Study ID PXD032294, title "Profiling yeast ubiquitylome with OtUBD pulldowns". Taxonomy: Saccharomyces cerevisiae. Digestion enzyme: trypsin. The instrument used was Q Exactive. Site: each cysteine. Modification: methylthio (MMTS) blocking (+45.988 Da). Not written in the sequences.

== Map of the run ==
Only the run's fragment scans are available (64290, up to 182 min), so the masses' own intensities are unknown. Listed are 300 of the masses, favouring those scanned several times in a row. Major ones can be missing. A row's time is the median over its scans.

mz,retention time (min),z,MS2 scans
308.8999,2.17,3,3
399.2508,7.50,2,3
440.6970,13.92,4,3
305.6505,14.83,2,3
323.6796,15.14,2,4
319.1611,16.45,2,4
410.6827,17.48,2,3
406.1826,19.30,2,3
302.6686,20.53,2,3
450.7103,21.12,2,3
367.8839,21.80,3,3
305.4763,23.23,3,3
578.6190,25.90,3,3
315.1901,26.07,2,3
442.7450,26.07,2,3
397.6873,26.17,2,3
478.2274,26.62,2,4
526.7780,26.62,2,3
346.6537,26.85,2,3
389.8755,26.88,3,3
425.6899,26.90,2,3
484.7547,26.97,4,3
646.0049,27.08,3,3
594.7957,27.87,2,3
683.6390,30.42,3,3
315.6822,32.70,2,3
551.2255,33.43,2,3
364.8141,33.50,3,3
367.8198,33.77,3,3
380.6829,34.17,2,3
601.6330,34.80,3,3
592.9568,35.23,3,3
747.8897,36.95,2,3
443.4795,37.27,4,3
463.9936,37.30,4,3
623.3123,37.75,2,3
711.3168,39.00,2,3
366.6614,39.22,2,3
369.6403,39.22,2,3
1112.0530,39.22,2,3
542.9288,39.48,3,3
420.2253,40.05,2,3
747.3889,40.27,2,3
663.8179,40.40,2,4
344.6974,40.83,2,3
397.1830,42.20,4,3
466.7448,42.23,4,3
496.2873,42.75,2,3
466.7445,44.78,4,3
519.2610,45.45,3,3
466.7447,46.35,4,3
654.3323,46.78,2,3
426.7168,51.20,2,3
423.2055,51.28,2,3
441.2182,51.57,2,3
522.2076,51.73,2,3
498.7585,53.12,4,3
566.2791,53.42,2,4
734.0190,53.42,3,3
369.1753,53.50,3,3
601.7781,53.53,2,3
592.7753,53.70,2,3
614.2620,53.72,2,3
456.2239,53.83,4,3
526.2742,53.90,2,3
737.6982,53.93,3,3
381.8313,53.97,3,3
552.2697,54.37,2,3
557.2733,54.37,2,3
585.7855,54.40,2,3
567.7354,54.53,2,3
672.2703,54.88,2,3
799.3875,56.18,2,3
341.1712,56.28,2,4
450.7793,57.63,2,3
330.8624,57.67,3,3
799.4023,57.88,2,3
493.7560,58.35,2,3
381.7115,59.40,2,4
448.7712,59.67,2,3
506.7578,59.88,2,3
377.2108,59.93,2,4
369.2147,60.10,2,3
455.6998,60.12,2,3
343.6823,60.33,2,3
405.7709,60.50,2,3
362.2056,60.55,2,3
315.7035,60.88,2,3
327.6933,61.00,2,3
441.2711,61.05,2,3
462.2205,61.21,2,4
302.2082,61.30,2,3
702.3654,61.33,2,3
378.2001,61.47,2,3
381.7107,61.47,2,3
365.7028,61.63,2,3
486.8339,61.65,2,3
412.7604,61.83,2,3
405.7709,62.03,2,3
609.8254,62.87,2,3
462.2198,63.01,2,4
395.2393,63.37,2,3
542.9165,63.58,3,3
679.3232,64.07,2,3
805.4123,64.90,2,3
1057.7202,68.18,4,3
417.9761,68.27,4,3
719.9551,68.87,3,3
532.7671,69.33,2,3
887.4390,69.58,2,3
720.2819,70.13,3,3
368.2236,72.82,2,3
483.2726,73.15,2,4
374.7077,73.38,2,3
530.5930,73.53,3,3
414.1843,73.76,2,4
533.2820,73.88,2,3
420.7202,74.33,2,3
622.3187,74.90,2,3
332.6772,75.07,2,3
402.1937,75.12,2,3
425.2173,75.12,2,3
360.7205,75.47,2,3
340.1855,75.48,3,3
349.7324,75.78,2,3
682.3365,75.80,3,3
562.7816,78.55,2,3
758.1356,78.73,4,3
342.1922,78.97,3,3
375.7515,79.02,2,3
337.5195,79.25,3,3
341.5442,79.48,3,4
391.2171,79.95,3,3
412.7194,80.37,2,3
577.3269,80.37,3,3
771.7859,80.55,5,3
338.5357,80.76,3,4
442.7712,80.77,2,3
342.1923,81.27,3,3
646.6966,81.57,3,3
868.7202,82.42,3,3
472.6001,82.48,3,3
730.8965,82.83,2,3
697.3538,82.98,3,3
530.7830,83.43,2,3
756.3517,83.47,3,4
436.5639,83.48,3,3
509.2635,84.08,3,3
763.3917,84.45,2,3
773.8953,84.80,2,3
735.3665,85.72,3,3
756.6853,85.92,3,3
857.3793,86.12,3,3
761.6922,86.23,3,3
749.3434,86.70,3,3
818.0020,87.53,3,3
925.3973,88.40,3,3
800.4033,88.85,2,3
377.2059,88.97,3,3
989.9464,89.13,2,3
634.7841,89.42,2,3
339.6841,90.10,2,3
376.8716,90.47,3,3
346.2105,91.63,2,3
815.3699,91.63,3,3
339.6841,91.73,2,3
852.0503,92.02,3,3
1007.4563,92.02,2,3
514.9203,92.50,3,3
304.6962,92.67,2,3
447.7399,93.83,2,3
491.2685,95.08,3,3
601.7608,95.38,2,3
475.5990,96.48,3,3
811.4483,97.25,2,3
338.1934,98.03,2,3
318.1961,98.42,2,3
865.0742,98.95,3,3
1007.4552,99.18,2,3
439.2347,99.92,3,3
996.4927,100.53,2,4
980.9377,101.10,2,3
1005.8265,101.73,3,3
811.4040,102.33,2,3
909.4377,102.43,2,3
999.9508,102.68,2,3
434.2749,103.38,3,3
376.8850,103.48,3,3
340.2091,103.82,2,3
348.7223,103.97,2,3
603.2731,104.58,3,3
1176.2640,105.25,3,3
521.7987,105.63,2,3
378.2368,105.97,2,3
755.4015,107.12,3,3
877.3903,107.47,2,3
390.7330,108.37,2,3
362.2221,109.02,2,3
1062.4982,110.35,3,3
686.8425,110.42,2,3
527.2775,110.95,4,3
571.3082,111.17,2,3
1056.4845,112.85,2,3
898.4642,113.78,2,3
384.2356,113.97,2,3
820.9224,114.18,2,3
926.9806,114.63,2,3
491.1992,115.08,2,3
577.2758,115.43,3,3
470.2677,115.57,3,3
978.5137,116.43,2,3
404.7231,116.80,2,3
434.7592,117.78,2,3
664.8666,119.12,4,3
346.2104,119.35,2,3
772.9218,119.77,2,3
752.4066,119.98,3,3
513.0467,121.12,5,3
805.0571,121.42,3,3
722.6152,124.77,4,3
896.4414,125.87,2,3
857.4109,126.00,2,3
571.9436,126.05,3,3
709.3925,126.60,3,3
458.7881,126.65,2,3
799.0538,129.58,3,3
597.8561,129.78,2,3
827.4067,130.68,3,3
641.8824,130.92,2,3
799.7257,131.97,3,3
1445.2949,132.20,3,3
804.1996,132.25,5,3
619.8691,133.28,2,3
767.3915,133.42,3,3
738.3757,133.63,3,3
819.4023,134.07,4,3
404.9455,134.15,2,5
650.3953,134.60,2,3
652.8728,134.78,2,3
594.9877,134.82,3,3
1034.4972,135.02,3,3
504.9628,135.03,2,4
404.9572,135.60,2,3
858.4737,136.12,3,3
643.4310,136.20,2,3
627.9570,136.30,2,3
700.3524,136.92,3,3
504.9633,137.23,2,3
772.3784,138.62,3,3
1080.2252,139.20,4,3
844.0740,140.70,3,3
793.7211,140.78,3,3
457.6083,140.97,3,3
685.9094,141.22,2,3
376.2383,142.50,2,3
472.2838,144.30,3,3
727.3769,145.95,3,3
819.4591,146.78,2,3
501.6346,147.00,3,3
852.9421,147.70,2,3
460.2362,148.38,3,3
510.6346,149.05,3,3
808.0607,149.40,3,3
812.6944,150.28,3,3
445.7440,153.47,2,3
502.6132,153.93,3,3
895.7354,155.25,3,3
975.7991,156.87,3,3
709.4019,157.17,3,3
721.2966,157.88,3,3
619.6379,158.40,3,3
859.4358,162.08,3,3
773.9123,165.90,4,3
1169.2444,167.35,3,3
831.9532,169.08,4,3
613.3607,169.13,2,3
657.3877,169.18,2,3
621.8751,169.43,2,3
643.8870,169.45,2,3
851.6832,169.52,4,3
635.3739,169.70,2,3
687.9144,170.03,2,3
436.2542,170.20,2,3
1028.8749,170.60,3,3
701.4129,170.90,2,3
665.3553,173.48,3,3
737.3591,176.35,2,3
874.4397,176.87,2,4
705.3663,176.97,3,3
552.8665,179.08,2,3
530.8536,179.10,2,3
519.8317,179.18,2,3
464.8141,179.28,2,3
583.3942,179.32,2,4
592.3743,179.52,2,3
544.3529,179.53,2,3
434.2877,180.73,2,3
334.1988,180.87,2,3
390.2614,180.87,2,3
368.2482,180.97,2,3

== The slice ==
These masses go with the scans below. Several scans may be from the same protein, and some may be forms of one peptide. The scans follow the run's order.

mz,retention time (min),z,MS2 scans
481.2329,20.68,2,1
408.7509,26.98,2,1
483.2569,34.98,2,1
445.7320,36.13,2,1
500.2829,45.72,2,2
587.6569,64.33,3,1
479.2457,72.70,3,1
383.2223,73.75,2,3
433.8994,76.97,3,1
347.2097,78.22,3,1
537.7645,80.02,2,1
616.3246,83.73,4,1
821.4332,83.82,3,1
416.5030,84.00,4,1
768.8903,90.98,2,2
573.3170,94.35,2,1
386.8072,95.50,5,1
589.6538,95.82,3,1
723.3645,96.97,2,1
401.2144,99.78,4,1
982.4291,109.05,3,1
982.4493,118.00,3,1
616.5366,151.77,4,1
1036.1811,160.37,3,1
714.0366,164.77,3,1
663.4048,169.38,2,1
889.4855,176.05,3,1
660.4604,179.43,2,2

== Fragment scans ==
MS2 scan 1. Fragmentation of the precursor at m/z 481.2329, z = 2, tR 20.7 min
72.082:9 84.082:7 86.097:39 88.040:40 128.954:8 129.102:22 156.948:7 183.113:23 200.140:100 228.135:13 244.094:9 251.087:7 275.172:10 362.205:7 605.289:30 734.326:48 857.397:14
Candidate: NIENESQK
Confidence in the match: very high
Ions assigned: 84.082 immonium K-NH3, 86.097 immonium L/I, 129.102 y(1)-H2O, 200.140 a(2), 228.135 b(2), 244.094 internal EN, 275.172 y(2), 362.205 y(3), 605.289 y(5), 734.326 y(6)

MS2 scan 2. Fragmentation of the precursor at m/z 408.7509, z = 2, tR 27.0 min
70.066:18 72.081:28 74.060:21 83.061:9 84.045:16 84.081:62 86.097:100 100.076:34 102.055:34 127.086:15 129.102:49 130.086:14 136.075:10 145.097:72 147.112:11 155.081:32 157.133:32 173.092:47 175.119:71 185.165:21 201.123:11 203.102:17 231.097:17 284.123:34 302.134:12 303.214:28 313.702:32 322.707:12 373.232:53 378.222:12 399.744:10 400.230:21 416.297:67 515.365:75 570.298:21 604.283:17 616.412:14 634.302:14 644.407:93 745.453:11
Candidate: ATEVLKR
Confidence in the match: very high
Ions assigned: 72.081 immonium V, 74.060 immonium T, 84.045 immonium E-H2O, 84.081 immonium K-NH3, 86.097 immonium L/I, 102.055 immonium E, 145.097 a(2), 155.081 b(2)-H2O, 173.092 b(2), 175.119 y(1), 203.102 internal TE-CO, 231.097 internal TE, 284.123 b(3)-H2O, 302.134 b(3), 303.214 y(2), 313.702 y(5)-H2O²⁺, 322.707 y(5)²⁺, 373.232 y(6)²⁺, 399.744 precursor-H2O²⁺, 416.297 y(3), 515.365 y(4), 644.407 y(5), 745.453 y(6)

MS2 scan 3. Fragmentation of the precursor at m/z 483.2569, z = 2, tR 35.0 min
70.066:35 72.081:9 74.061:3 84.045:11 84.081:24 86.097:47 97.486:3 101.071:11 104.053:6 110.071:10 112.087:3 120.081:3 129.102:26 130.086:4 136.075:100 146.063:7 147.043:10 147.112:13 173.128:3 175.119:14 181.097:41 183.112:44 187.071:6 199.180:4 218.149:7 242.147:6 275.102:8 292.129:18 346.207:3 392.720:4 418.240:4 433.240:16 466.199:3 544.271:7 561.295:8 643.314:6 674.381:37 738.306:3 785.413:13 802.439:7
Candidate: YQLQSQAK
Confidence in the match: very high
Ions assigned: 84.045 immonium Q-NH3, 84.081 immonium K-NH3, 86.097 immonium L/I, 101.071 immonium Q, 129.102 y(1)-H2O, 130.086 y(1)-NH3, 136.075 immonium Y, 147.112 y(1), 218.149 y(2), 242.147 internal QL, 275.102 b(2)-NH3, 292.129 b(2), 346.207 y(3), 392.720 y(7)-H2O²⁺, 433.240 y(4), 544.271 y(5)-NH3, 561.295 y(5), 674.381 y(6), 785.413 y(7)-NH3, 802.439 y(7)

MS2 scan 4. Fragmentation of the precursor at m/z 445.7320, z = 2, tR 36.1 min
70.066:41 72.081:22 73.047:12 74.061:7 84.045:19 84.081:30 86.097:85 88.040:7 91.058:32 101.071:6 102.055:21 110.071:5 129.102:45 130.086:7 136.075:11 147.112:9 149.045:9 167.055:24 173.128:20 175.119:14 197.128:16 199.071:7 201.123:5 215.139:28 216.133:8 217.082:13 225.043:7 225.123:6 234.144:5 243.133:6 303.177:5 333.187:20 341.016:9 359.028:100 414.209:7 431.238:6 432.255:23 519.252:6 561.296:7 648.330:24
Candidate: ELSEVASR
Confidence in the match: very high
Ions assigned: 72.081 immonium V, 84.045 immonium E-H2O, 86.097 immonium L/I, 102.055 a(1), 175.119 y(1), 215.139 a(2), 225.123 b(2)-H2O, 243.133 b(2), 333.187 y(3), 432.255 y(4), 561.296 y(5), 648.330 y(6)

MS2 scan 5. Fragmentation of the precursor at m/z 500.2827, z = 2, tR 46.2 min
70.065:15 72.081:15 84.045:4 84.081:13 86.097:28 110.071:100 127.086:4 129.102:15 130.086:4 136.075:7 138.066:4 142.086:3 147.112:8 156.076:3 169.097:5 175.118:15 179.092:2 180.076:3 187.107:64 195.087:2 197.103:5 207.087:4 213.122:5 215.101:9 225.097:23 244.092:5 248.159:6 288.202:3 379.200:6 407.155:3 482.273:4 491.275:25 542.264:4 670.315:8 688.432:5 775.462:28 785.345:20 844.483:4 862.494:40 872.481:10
Candidate: HSSSSIILR
Confidence in the match: very high
Ions assigned: 86.097 immonium L/I, 110.071 immonium H, 175.118 y(1), 197.103 a(2), 207.087 b(2)-H2O, 225.097 b(2), 288.202 y(2), 491.275 precursor-H2O²⁺, 688.432 y(6), 775.462 y(7), 844.483 y(8)-H2O, 862.494 y(8)
Likely interfering peptide: DVDGAYMTK, 2+, precursor 500.23. Ions: 147.112 y(1), 215.101 b(2), 248.159 y(2), 379.200 y(3), 542.264 y(4), 670.315 y(6), 785.345 y(7)

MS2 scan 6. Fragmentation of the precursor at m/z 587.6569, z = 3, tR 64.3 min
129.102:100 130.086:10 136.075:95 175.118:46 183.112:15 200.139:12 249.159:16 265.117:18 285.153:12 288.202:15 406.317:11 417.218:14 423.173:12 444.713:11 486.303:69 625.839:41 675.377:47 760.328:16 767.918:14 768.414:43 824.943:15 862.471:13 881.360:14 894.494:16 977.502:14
Candidate: KAEVVEKDTFQPTIR
Confidence in the match: high
Ions assigned: 175.118 y(1), 183.112 b(2)-NH3, 200.139 b(2), 288.202 y(2), 486.303 y(4), 862.471 y(7), 977.502 y(8)

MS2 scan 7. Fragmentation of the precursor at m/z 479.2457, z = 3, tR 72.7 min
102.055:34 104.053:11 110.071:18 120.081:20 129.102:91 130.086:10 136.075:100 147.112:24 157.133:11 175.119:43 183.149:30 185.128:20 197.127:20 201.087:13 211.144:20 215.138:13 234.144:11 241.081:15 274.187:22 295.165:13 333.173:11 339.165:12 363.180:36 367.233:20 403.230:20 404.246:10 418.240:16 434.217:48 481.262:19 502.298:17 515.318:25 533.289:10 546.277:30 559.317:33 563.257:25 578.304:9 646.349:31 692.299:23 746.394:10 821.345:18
Candidate: YKPIIEEEAGMR
Confidence in the match: very high
Ions assigned: 102.055 immonium E, 104.053 immonium M, 136.075 immonium Y, 175.119 y(1), 363.180 y(3), 434.217 y(4), 502.298 b(4), 563.257 y(5), 692.299 y(6), 821.345 y(7)

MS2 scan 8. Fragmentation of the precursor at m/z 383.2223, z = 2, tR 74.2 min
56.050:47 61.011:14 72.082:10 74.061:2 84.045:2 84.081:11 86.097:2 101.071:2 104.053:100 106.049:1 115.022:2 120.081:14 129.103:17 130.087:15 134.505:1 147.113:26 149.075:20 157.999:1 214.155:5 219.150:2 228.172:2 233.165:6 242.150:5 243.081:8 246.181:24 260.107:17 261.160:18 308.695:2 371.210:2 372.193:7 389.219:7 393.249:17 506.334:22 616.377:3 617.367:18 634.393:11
Candidate: unassigned

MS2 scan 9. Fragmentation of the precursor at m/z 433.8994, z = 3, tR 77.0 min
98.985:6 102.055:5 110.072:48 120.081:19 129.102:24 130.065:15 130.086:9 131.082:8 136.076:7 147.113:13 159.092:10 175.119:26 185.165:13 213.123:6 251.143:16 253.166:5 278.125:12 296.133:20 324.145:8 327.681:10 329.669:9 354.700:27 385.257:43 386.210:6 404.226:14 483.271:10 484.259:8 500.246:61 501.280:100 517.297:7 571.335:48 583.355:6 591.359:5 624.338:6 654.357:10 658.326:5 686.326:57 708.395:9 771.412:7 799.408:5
Candidate: IRDDWIPTQR
Confidence in the match: very high
Ions assigned: 159.092 immonium W, 175.119 y(1), 251.143 y(4)²⁺, 253.166 b(2)-NH3, 404.226 y(3), 483.271 y(4)-H2O, 500.246 b(4), 501.280 y(4), 686.326 b(5), 771.412 a(6), 799.408 b(6)

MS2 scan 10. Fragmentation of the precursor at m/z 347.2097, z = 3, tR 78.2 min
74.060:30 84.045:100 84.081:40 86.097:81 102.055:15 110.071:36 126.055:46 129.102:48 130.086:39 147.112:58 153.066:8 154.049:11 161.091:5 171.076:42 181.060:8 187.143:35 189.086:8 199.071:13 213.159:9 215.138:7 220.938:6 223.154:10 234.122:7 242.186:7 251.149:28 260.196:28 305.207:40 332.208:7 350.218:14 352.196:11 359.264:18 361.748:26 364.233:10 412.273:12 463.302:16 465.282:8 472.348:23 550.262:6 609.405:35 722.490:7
Candidate: TSEIHLVIK
Confidence in the match: very high
Ions assigned: 74.060 y(1)²⁺, 84.045 immonium E-H2O, 84.081 immonium K-NH3, 86.097 immonium L/I, 102.055 immonium E, 110.071 immonium H, 129.102 y(1)-H2O, 130.086 y(1)-NH3, 147.112 y(1), 161.091 a(2), 171.076 b(2)-H2O, 189.086 b(2), 213.159 internal LV, 223.154 internal IH-CO, 242.186 y(2)-H2O, 251.149 internal IH, 260.196 y(2), 305.207 y(5)²⁺, 350.218 internal HLV, 359.264 y(3), 361.748 y(6)²⁺, 364.233 internal IHL, 463.302 internal IHLV, 472.348 y(4), 550.262 b(5)-H2O, 609.405 y(5), 722.490 y(6)

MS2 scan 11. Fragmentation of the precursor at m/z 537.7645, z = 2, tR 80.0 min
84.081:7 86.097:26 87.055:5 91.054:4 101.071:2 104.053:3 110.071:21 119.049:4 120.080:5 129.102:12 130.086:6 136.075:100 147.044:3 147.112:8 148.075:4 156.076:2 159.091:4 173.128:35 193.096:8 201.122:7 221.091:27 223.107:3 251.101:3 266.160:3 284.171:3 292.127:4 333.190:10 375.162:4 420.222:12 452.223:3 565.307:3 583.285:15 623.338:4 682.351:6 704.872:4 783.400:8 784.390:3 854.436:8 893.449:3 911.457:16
Candidate: YGATVYSWK
Confidence in the match: very high
Ions assigned: 84.081 immonium K-NH3, 129.102 y(1)-H2O, 130.086 y(1)-NH3, 136.075 immonium Y, 147.112 y(1), 159.091 immonium W, 173.128 internal TV-CO, 193.096 a(2), 201.122 internal TV, 221.091 b(2), 223.107 internal YS-CO, 251.101 internal YS, 292.127 b(3), 333.190 y(2), 375.162 b(4)-H2O, 420.222 y(3), 583.285 y(4), 682.351 y(5), 783.400 y(6), 854.436 y(7), 893.449 y(8)-H2O, 911.457 y(8)

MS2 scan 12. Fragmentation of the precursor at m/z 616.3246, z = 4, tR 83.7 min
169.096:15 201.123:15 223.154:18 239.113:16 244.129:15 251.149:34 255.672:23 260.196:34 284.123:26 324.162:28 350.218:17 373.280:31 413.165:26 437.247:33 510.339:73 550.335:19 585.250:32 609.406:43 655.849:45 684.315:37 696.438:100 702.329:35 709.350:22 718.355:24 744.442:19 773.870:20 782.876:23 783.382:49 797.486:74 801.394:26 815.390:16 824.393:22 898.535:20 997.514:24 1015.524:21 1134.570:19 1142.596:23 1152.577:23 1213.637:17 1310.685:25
Candidate: ETDKEVVLTHPADETTSVHILK
Confidence in the match: very high
Ions assigned: 169.096 internal PA, 223.154 internal HI-CO, 239.113 internal TH, 244.129 internal DK, 251.149 internal HI, 255.672 y(4)²⁺, 260.196 y(2), 284.123 internal PAD, 350.218 internal VHI, 373.280 y(3), 413.165 internal PADE, 437.247 internal SVHI, 510.339 y(4), 585.250 b(5)-H2O, 609.406 y(5), 655.849 y(12)²⁺, 684.315 b(6)-H2O, 696.438 y(6), 702.329 b(6), 709.350 b(13)-H2O²⁺, 718.355 b(13)²⁺, 773.870 b(14)-H2O²⁺, 782.876 b(14)²⁺, 783.382 b(7)-H2O, 797.486 y(7), 801.394 b(7), 824.393 b(15)-H2O²⁺, 898.535 y(8), 997.514 b(9)-H2O, 1015.524 b(9), 1134.570 b(10)-H2O, 1142.596 y(10), 1152.577 b(10), 1213.637 y(11), 1310.685 y(12)

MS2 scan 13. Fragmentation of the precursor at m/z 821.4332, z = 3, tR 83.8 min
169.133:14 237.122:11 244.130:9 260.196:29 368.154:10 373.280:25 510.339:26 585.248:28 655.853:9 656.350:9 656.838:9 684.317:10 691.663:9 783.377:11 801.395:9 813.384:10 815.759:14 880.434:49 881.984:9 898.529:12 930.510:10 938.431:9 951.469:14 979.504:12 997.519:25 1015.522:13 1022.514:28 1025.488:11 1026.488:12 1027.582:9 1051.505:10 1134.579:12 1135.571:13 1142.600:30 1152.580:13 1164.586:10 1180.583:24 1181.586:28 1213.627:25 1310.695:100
Same neutral mass as scan 12, at another charge and at about the same time. Recurring here: scan 12's y(2), y(3), y(4), y(8), y(10), y(11), y(12) and y(12)²⁺.
Candidate: ETDKEVVLTHPADETTSVHILK
Confidence in the match: very high
Ions assigned: 244.130 internal DK, 260.196 y(2), 373.280 y(3), 510.339 y(4), 585.248 b(5)-H2O, 655.853 y(12)²⁺, 656.350 y(12)²⁺ iso1, 684.317 b(6)-H2O, 783.377 b(7)-H2O, 801.395 b(7), 815.759 precursor-NH3³⁺, 898.529 y(8), 930.510 y(17)²⁺, 997.519 b(9)-H2O, 1015.522 b(9), 1027.582 y(9), 1134.579 b(10)-H2O, 1135.571 b(10)-NH3, 1142.600 y(10), 1152.580 b(10), 1213.627 y(11), 1310.695 y(12)

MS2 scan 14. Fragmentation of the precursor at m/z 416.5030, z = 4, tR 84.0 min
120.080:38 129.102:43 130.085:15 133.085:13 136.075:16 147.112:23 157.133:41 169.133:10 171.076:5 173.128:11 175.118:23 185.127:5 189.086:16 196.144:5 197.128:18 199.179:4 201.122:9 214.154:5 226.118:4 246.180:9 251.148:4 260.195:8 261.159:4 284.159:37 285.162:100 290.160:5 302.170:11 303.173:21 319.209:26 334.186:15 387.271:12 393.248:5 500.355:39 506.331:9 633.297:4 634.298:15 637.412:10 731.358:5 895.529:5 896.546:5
Candidate: AIQIVDKGVQIHTLK
Confidence in the match: moderate
Ions assigned: 129.102 y(1)-H2O, 130.085 y(1)-NH3, 147.112 y(1), 157.133 a(2), 185.127 b(2), 260.195 y(2), 895.529 y(8)

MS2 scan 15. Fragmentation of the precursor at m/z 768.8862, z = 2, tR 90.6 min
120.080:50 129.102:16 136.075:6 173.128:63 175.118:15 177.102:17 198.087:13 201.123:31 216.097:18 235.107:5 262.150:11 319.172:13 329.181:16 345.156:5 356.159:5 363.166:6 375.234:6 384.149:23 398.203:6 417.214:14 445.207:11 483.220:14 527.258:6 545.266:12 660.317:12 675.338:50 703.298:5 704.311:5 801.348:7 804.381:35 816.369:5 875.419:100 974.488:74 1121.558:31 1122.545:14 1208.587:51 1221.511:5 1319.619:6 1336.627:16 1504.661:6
Candidate: TVQSFVAEGNELSR
Confidence in the match: very high
Ions assigned: 120.080 immonium F, 173.128 a(2), 175.118 y(1), 198.087 internal QS-H2O, 201.123 b(2), 216.097 internal QS, 235.107 internal SF, 262.150 y(2), 329.181 b(3), 345.156 internal QSF-H2O, 363.166 internal QSF, 375.234 y(3), 398.203 b(4)-H2O, 545.266 b(5)-H2O, 660.317 y(12)-NH3²⁺, 675.338 y(6), 804.381 y(7), 875.419 y(8), 974.488 y(9), 1121.558 y(10), 1208.587 y(11), 1319.619 y(12)-NH3

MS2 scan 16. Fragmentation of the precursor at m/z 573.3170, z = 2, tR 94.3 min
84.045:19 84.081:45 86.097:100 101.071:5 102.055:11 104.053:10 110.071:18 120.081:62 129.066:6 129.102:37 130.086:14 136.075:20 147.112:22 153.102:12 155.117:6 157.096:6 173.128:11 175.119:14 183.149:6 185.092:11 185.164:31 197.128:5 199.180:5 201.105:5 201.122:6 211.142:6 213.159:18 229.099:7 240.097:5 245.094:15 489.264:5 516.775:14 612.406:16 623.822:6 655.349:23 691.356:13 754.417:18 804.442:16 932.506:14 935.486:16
Candidate: LPMISNTLEK
Confidence in the match: very high
Ions assigned: 84.045 immonium E-H2O, 84.081 immonium K-NH3, 86.097 immonium L/I, 102.055 immonium E, 104.053 immonium M, 129.102 y(1)-H2O, 130.086 y(1)-NH3, 147.112 y(1), 183.149 a(2), 211.142 b(2), 516.775 y(9)²⁺, 691.356 y(6), 804.442 y(7), 935.486 y(8)

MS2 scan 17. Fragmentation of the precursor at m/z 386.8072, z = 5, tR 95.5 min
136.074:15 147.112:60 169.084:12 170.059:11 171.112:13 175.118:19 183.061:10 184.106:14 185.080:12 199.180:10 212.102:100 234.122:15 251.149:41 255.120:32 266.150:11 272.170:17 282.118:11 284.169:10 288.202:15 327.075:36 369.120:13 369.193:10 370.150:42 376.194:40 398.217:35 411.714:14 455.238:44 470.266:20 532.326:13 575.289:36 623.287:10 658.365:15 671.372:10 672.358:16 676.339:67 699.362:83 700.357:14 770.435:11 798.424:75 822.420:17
Candidate: LHFGPFVPNVASGHSVHK
Confidence in the match: very high
Ions assigned: 147.112 y(1), 171.112 internal VA, 184.106 internal PN-CO, 212.102 internal PN, 251.149 b(2), 282.118 internal SGH, 284.169 y(2), 376.194 y(7)²⁺, 398.217 b(3), 411.714 y(8)²⁺, 455.238 b(4), 470.266 y(4), 699.362 b(6), 770.435 a(7), 798.424 b(7), 822.420 y(8)

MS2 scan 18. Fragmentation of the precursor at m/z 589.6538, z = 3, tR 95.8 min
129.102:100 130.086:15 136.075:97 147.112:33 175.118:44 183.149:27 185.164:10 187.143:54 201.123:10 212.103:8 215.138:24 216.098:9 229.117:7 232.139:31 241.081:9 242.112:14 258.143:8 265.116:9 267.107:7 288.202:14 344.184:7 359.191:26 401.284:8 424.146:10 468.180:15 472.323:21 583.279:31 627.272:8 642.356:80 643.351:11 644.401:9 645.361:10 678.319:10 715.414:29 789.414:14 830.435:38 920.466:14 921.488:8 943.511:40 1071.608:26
Candidate: QENNPIKIDNEALLR
Confidence in the match: very high
Ions assigned: 175.118 y(1), 241.081 b(2)-NH3, 288.202 y(2), 401.284 y(3), 468.180 b(4)-H2O, 472.323 y(4), 678.319 b(6)-H2O, 715.414 y(6), 830.435 y(7), 920.466 b(8)-NH3, 943.511 y(8), 1071.608 y(9)

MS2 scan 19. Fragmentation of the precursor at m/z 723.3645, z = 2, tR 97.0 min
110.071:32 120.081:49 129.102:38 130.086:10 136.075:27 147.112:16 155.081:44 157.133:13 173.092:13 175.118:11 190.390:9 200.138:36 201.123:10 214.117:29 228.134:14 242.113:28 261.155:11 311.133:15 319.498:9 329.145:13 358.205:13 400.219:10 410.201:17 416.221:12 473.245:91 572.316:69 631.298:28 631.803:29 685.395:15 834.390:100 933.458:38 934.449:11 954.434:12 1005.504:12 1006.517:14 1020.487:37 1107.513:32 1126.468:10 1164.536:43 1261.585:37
Candidate: IAPGSSVCIVGPSGR
Confidence in the match: very high
Ions assigned: 155.081 internal PG, 157.133 a(2), 175.118 y(1), 242.113 internal PGS, 329.145 internal PGSS, 416.221 y(4), 473.245 y(5), 572.316 y(6), 631.298 y(13)²⁺, 631.803 y(13)²⁺ iso1, 685.395 y(7), 834.390 y(8), 933.458 y(9), 1020.487 y(10), 1107.513 y(11), 1164.536 y(12), 1261.585 y(13)

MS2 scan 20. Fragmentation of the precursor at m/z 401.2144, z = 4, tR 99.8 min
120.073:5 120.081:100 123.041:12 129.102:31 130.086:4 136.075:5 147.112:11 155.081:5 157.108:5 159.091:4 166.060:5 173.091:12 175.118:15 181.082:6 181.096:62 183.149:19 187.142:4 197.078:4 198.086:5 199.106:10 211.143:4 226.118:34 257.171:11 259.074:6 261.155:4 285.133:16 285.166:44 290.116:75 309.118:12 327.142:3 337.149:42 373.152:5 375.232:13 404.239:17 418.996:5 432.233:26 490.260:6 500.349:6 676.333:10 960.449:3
Candidate: RQFPIFHWSAANK
Confidence in the match: very high
Ions assigned: 120.081 immonium F, 129.102 y(1)-H2O, 130.086 y(1)-NH3, 147.112 y(1), 159.091 immonium W, 257.171 a(2), 261.155 y(2), 285.166 b(2), 404.239 a(3), 432.233 b(3), 490.260 y(5), 676.333 y(6)

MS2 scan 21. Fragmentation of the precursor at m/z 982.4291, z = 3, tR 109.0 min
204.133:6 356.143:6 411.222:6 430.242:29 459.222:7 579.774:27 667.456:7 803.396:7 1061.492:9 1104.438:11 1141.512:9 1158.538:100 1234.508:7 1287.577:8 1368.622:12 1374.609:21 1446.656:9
Candidate: TKNDDTNEEGFFTASEPEEASSQPWK at M+1
Confidence in the match: high
Ions assigned: 356.143 internal EPE, 430.242 y(3), 459.222 b(4), 579.774 y(10)²⁺, 803.396 y(7), 1061.492 y(9), 1104.438 b(10), 1141.512 y(10)-NH3, 1158.538 y(10), 1287.577 y(11), 1374.609 y(12)

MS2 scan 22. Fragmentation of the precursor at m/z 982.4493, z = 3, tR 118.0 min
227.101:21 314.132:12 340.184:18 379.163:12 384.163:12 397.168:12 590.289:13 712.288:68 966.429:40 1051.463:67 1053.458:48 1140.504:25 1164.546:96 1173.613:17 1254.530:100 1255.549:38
Candidate: AASHSEEPLELPESTINSSFNDDSVNR
Confidence in the match: high
Ions assigned: 227.101 internal EP, 314.132 internal PES, 340.184 internal EPL, 590.289 y(5), 712.288 b(7), 966.429 y(8), 1051.463 b(10), 1053.458 y(9), 1140.504 y(10), 1164.546 b(11), 1254.530 y(11)

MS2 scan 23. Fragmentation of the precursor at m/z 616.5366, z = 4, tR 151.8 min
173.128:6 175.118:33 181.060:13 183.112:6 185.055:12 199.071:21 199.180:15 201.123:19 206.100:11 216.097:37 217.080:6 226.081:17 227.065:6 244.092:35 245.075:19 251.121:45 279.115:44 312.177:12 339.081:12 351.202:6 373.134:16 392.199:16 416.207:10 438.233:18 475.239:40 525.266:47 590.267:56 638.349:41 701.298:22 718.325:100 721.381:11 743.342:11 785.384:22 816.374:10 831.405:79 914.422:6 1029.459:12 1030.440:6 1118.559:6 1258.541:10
Candidate: NEEVTFLHDEMSSILQDYHR
Confidence in the match: high
Ions assigned: 173.128 internal VT-CO, 175.118 y(1), 183.112 internal VT-H2O, 201.123 internal VT, 216.097 a(2), 217.080 internal DE-CO, 226.081 b(2)-H2O, 227.065 b(2)-NH3, 244.092 b(2), 245.075 internal DE, 312.177 y(2), 373.134 b(3), 416.207 y(6)²⁺, 475.239 y(3), 590.267 y(4), 701.298 y(5)-NH3, 718.325 y(5), 816.374 b(7)-NH3, 831.405 y(6), 1118.559 y(9)

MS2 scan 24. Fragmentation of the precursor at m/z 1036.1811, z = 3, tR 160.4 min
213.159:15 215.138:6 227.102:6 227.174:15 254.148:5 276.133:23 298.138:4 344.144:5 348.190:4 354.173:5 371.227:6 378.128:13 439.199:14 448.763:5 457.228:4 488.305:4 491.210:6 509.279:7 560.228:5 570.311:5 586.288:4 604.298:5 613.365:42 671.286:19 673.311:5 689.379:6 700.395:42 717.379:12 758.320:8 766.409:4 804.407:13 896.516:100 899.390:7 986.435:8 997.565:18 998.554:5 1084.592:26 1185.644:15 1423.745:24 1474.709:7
Candidate: LLFDDISPESLEDIDSMTSTPVSPQQLK at M+1
Confidence in the match: high
Ions assigned: 227.102 internal PE, 227.174 b(2), 344.144 internal DDI, 371.227 y(3)-NH3, 378.128 internal FDD, 448.763 y(8)²⁺, 491.210 internal LFDD, 586.288 b(5)-H2O, 604.298 b(5), 613.365 y(5), 671.286 internal PESLED, 700.395 y(6), 717.379 b(6), 804.407 b(7), 896.516 y(8), 997.565 y(9), 1084.592 y(10), 1185.644 y(11)

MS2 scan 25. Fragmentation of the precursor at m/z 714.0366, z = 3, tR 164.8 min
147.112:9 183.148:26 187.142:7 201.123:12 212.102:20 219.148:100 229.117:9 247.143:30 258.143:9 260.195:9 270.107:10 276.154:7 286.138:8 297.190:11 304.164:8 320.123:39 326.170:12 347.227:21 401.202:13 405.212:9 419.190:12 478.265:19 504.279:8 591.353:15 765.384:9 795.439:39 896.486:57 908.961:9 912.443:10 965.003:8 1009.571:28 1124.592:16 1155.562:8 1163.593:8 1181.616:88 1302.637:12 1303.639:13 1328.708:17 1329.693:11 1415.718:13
Candidate: GGPLDTAILFDKFFDNIEK
Confidence in the match: high
Ions assigned: 147.112 y(1), 212.102 b(3), 258.143 y(2)-H2O, 276.154 y(2), 765.384 y(6), 912.443 y(7), 965.003 y(16)²⁺, 1155.562 y(9), 1302.637 y(10), 1303.639 y(10) iso1, 1415.718 y(11)

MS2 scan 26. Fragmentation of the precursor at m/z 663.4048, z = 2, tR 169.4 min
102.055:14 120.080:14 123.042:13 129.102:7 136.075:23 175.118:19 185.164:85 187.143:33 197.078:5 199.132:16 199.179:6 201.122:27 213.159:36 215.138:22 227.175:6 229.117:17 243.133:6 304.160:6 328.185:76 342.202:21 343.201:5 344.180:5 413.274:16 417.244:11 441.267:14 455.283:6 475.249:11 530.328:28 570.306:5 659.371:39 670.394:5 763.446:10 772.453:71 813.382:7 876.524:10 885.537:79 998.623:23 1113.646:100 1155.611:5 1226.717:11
Candidate: VLDILLELLER
Confidence in the match: very high
Ions assigned: 102.055 immonium E, 175.118 y(1), 185.164 a(2), 199.179 internal IL-CO, 201.122 internal LD-CO, 213.159 b(2), 215.138 internal LE-CO, 227.175 internal IL, 229.117 internal LD, 243.133 internal LE, 304.160 y(2), 328.185 b(3), 342.202 internal LDI, 413.274 a(4), 417.244 y(3), 441.267 b(4), 455.283 internal LDIL, 530.328 y(4), 659.371 y(5), 772.453 y(6), 885.537 y(7), 998.623 y(8), 1113.646 y(9)

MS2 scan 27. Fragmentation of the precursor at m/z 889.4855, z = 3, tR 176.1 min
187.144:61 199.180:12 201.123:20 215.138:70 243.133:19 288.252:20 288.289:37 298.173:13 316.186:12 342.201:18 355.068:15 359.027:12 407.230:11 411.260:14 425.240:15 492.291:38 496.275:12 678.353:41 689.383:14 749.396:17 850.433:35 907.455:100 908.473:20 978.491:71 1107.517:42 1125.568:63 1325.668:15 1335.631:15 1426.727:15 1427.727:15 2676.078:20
Candidate: EIVTAATSLGALITSIFAGTAADIFGR
Confidence in the match: high
Ions assigned: 201.123 internal VT, 215.138 a(2), 243.133 b(2), 342.201 b(3), 425.240 b(4)-H2O, 492.291 y(4), 496.275 b(5)-H2O, 678.353 y(6), 749.396 y(7), 850.433 y(8), 907.455 y(9), 978.491 y(10), 1125.568 y(11), 1325.668 y(13), 1426.727 y(14), 1427.727 y(14) iso1

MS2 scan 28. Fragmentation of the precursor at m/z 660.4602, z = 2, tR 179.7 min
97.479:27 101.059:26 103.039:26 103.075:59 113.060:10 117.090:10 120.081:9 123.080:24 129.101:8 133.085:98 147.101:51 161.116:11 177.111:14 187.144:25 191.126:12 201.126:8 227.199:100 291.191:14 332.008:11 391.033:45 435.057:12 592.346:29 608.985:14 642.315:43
Candidate: unassigned

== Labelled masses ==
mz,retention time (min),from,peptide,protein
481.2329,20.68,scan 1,NIENESQK,SEC16
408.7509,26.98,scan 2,ATEVLKR,ITR1
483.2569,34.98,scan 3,YQLQSQAK,CPA1
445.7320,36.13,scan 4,ELSEVASR,SEC16
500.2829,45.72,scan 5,HSSSSIILR,TCP1
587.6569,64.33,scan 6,KAEVVEKDTFQPTIR,SEC16
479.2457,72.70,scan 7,YKPIIEEEAGMR,SEC16
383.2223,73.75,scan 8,not assigned,-
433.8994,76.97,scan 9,IRDDWIPTQR,RQC1
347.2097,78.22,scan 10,TSEIHLVIK,VHR1
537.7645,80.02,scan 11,YGATVYSWK,YMR099C
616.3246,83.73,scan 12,ETDKEVVLTHPADETTSVHILK,YMR099C
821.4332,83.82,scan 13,ETDKEVVLTHPADETTSVHILK,YMR099C
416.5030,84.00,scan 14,AIQIVDKGVQIHTLK (uncertain),"YMR099C, if the peptide is right"
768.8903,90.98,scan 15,TVQSFVAEGNELSR,MDL2
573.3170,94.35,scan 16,LPMISNTLEK,APL2
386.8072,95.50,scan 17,LHFGPFVPNVASGHSVHK,CAR2
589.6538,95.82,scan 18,QENNPIKIDNEALLR,SEC16
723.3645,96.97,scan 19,IAPGSSVCIVGPSGR,MDL2
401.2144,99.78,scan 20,RQFPIFHWSAANK,SEC16
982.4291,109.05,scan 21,TKNDDTNEEGFFTASEPEEASSQPWK at M+1,RQC1
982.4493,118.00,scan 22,AASHSEEPLELPESTINSSFNDDSVNR,SEC16
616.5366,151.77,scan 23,NEEVTFLHDEMSSILQDYHR,RQC1
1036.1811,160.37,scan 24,LLFDDISPESLEDIDSMTSTPVSPQQLK at M+1,RQC1
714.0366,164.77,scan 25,GGPLDTAILFDKFFDNIEK,CPA1
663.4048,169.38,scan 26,VLDILLELLER,APL2
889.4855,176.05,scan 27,EIVTAATSLGALITSIFAGTAADIFGR,ITR1
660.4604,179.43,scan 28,not assigned,-

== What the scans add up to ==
- Scans 1, 4, 6, 7, 18, 20 and 22: 7 peptides of COPII coat assembly protein SEC16 (SEC16, P48415). These scans cover residues 26-52, 396-403, 556-567, 976-1003, 1381-1388 and 1944-1958 of its 2195 residues.
- Scans 2 and 27: 2 peptides of Myo-inositol transporter 1 (ITR1, P30605). These scans cover residues 129-155 and 282-288 of its 584 residues.
- Scans 3 and 25: 2 peptides of Carbamoyl phosphate synthase arginine-specific small chain (CPA1, P07258). These scans cover residues 354-380 of its 411 residues.
- Scans 9, 21, 23 and 24: 4 peptides of Ribosome quality control complex subunit 1 (RQC1, Q05468). These scans cover residues 146-171, 212-239, 275-284 and 578-597 of its 723 residues.
- Scans 11, 12 and 13: 2 peptides of Glucose-6-phosphate 1-epimerase (YMR099C, Q03161). These scans cover residues 5-35 of its 297 residues. Scan 14 may belong here too.
- Scans 15 and 19: 2 peptides of ATP-dependent permease MDL2, mitochondrial (MDL2, P33311). These scans cover residues 319-332 and 471-485 of its 773 residues.
- Scans 16 and 26: 2 peptides of AP-1 complex subunit beta-1 (APL2, P36000). These scans cover residues 408-418 and 566-575 of its 726 residues.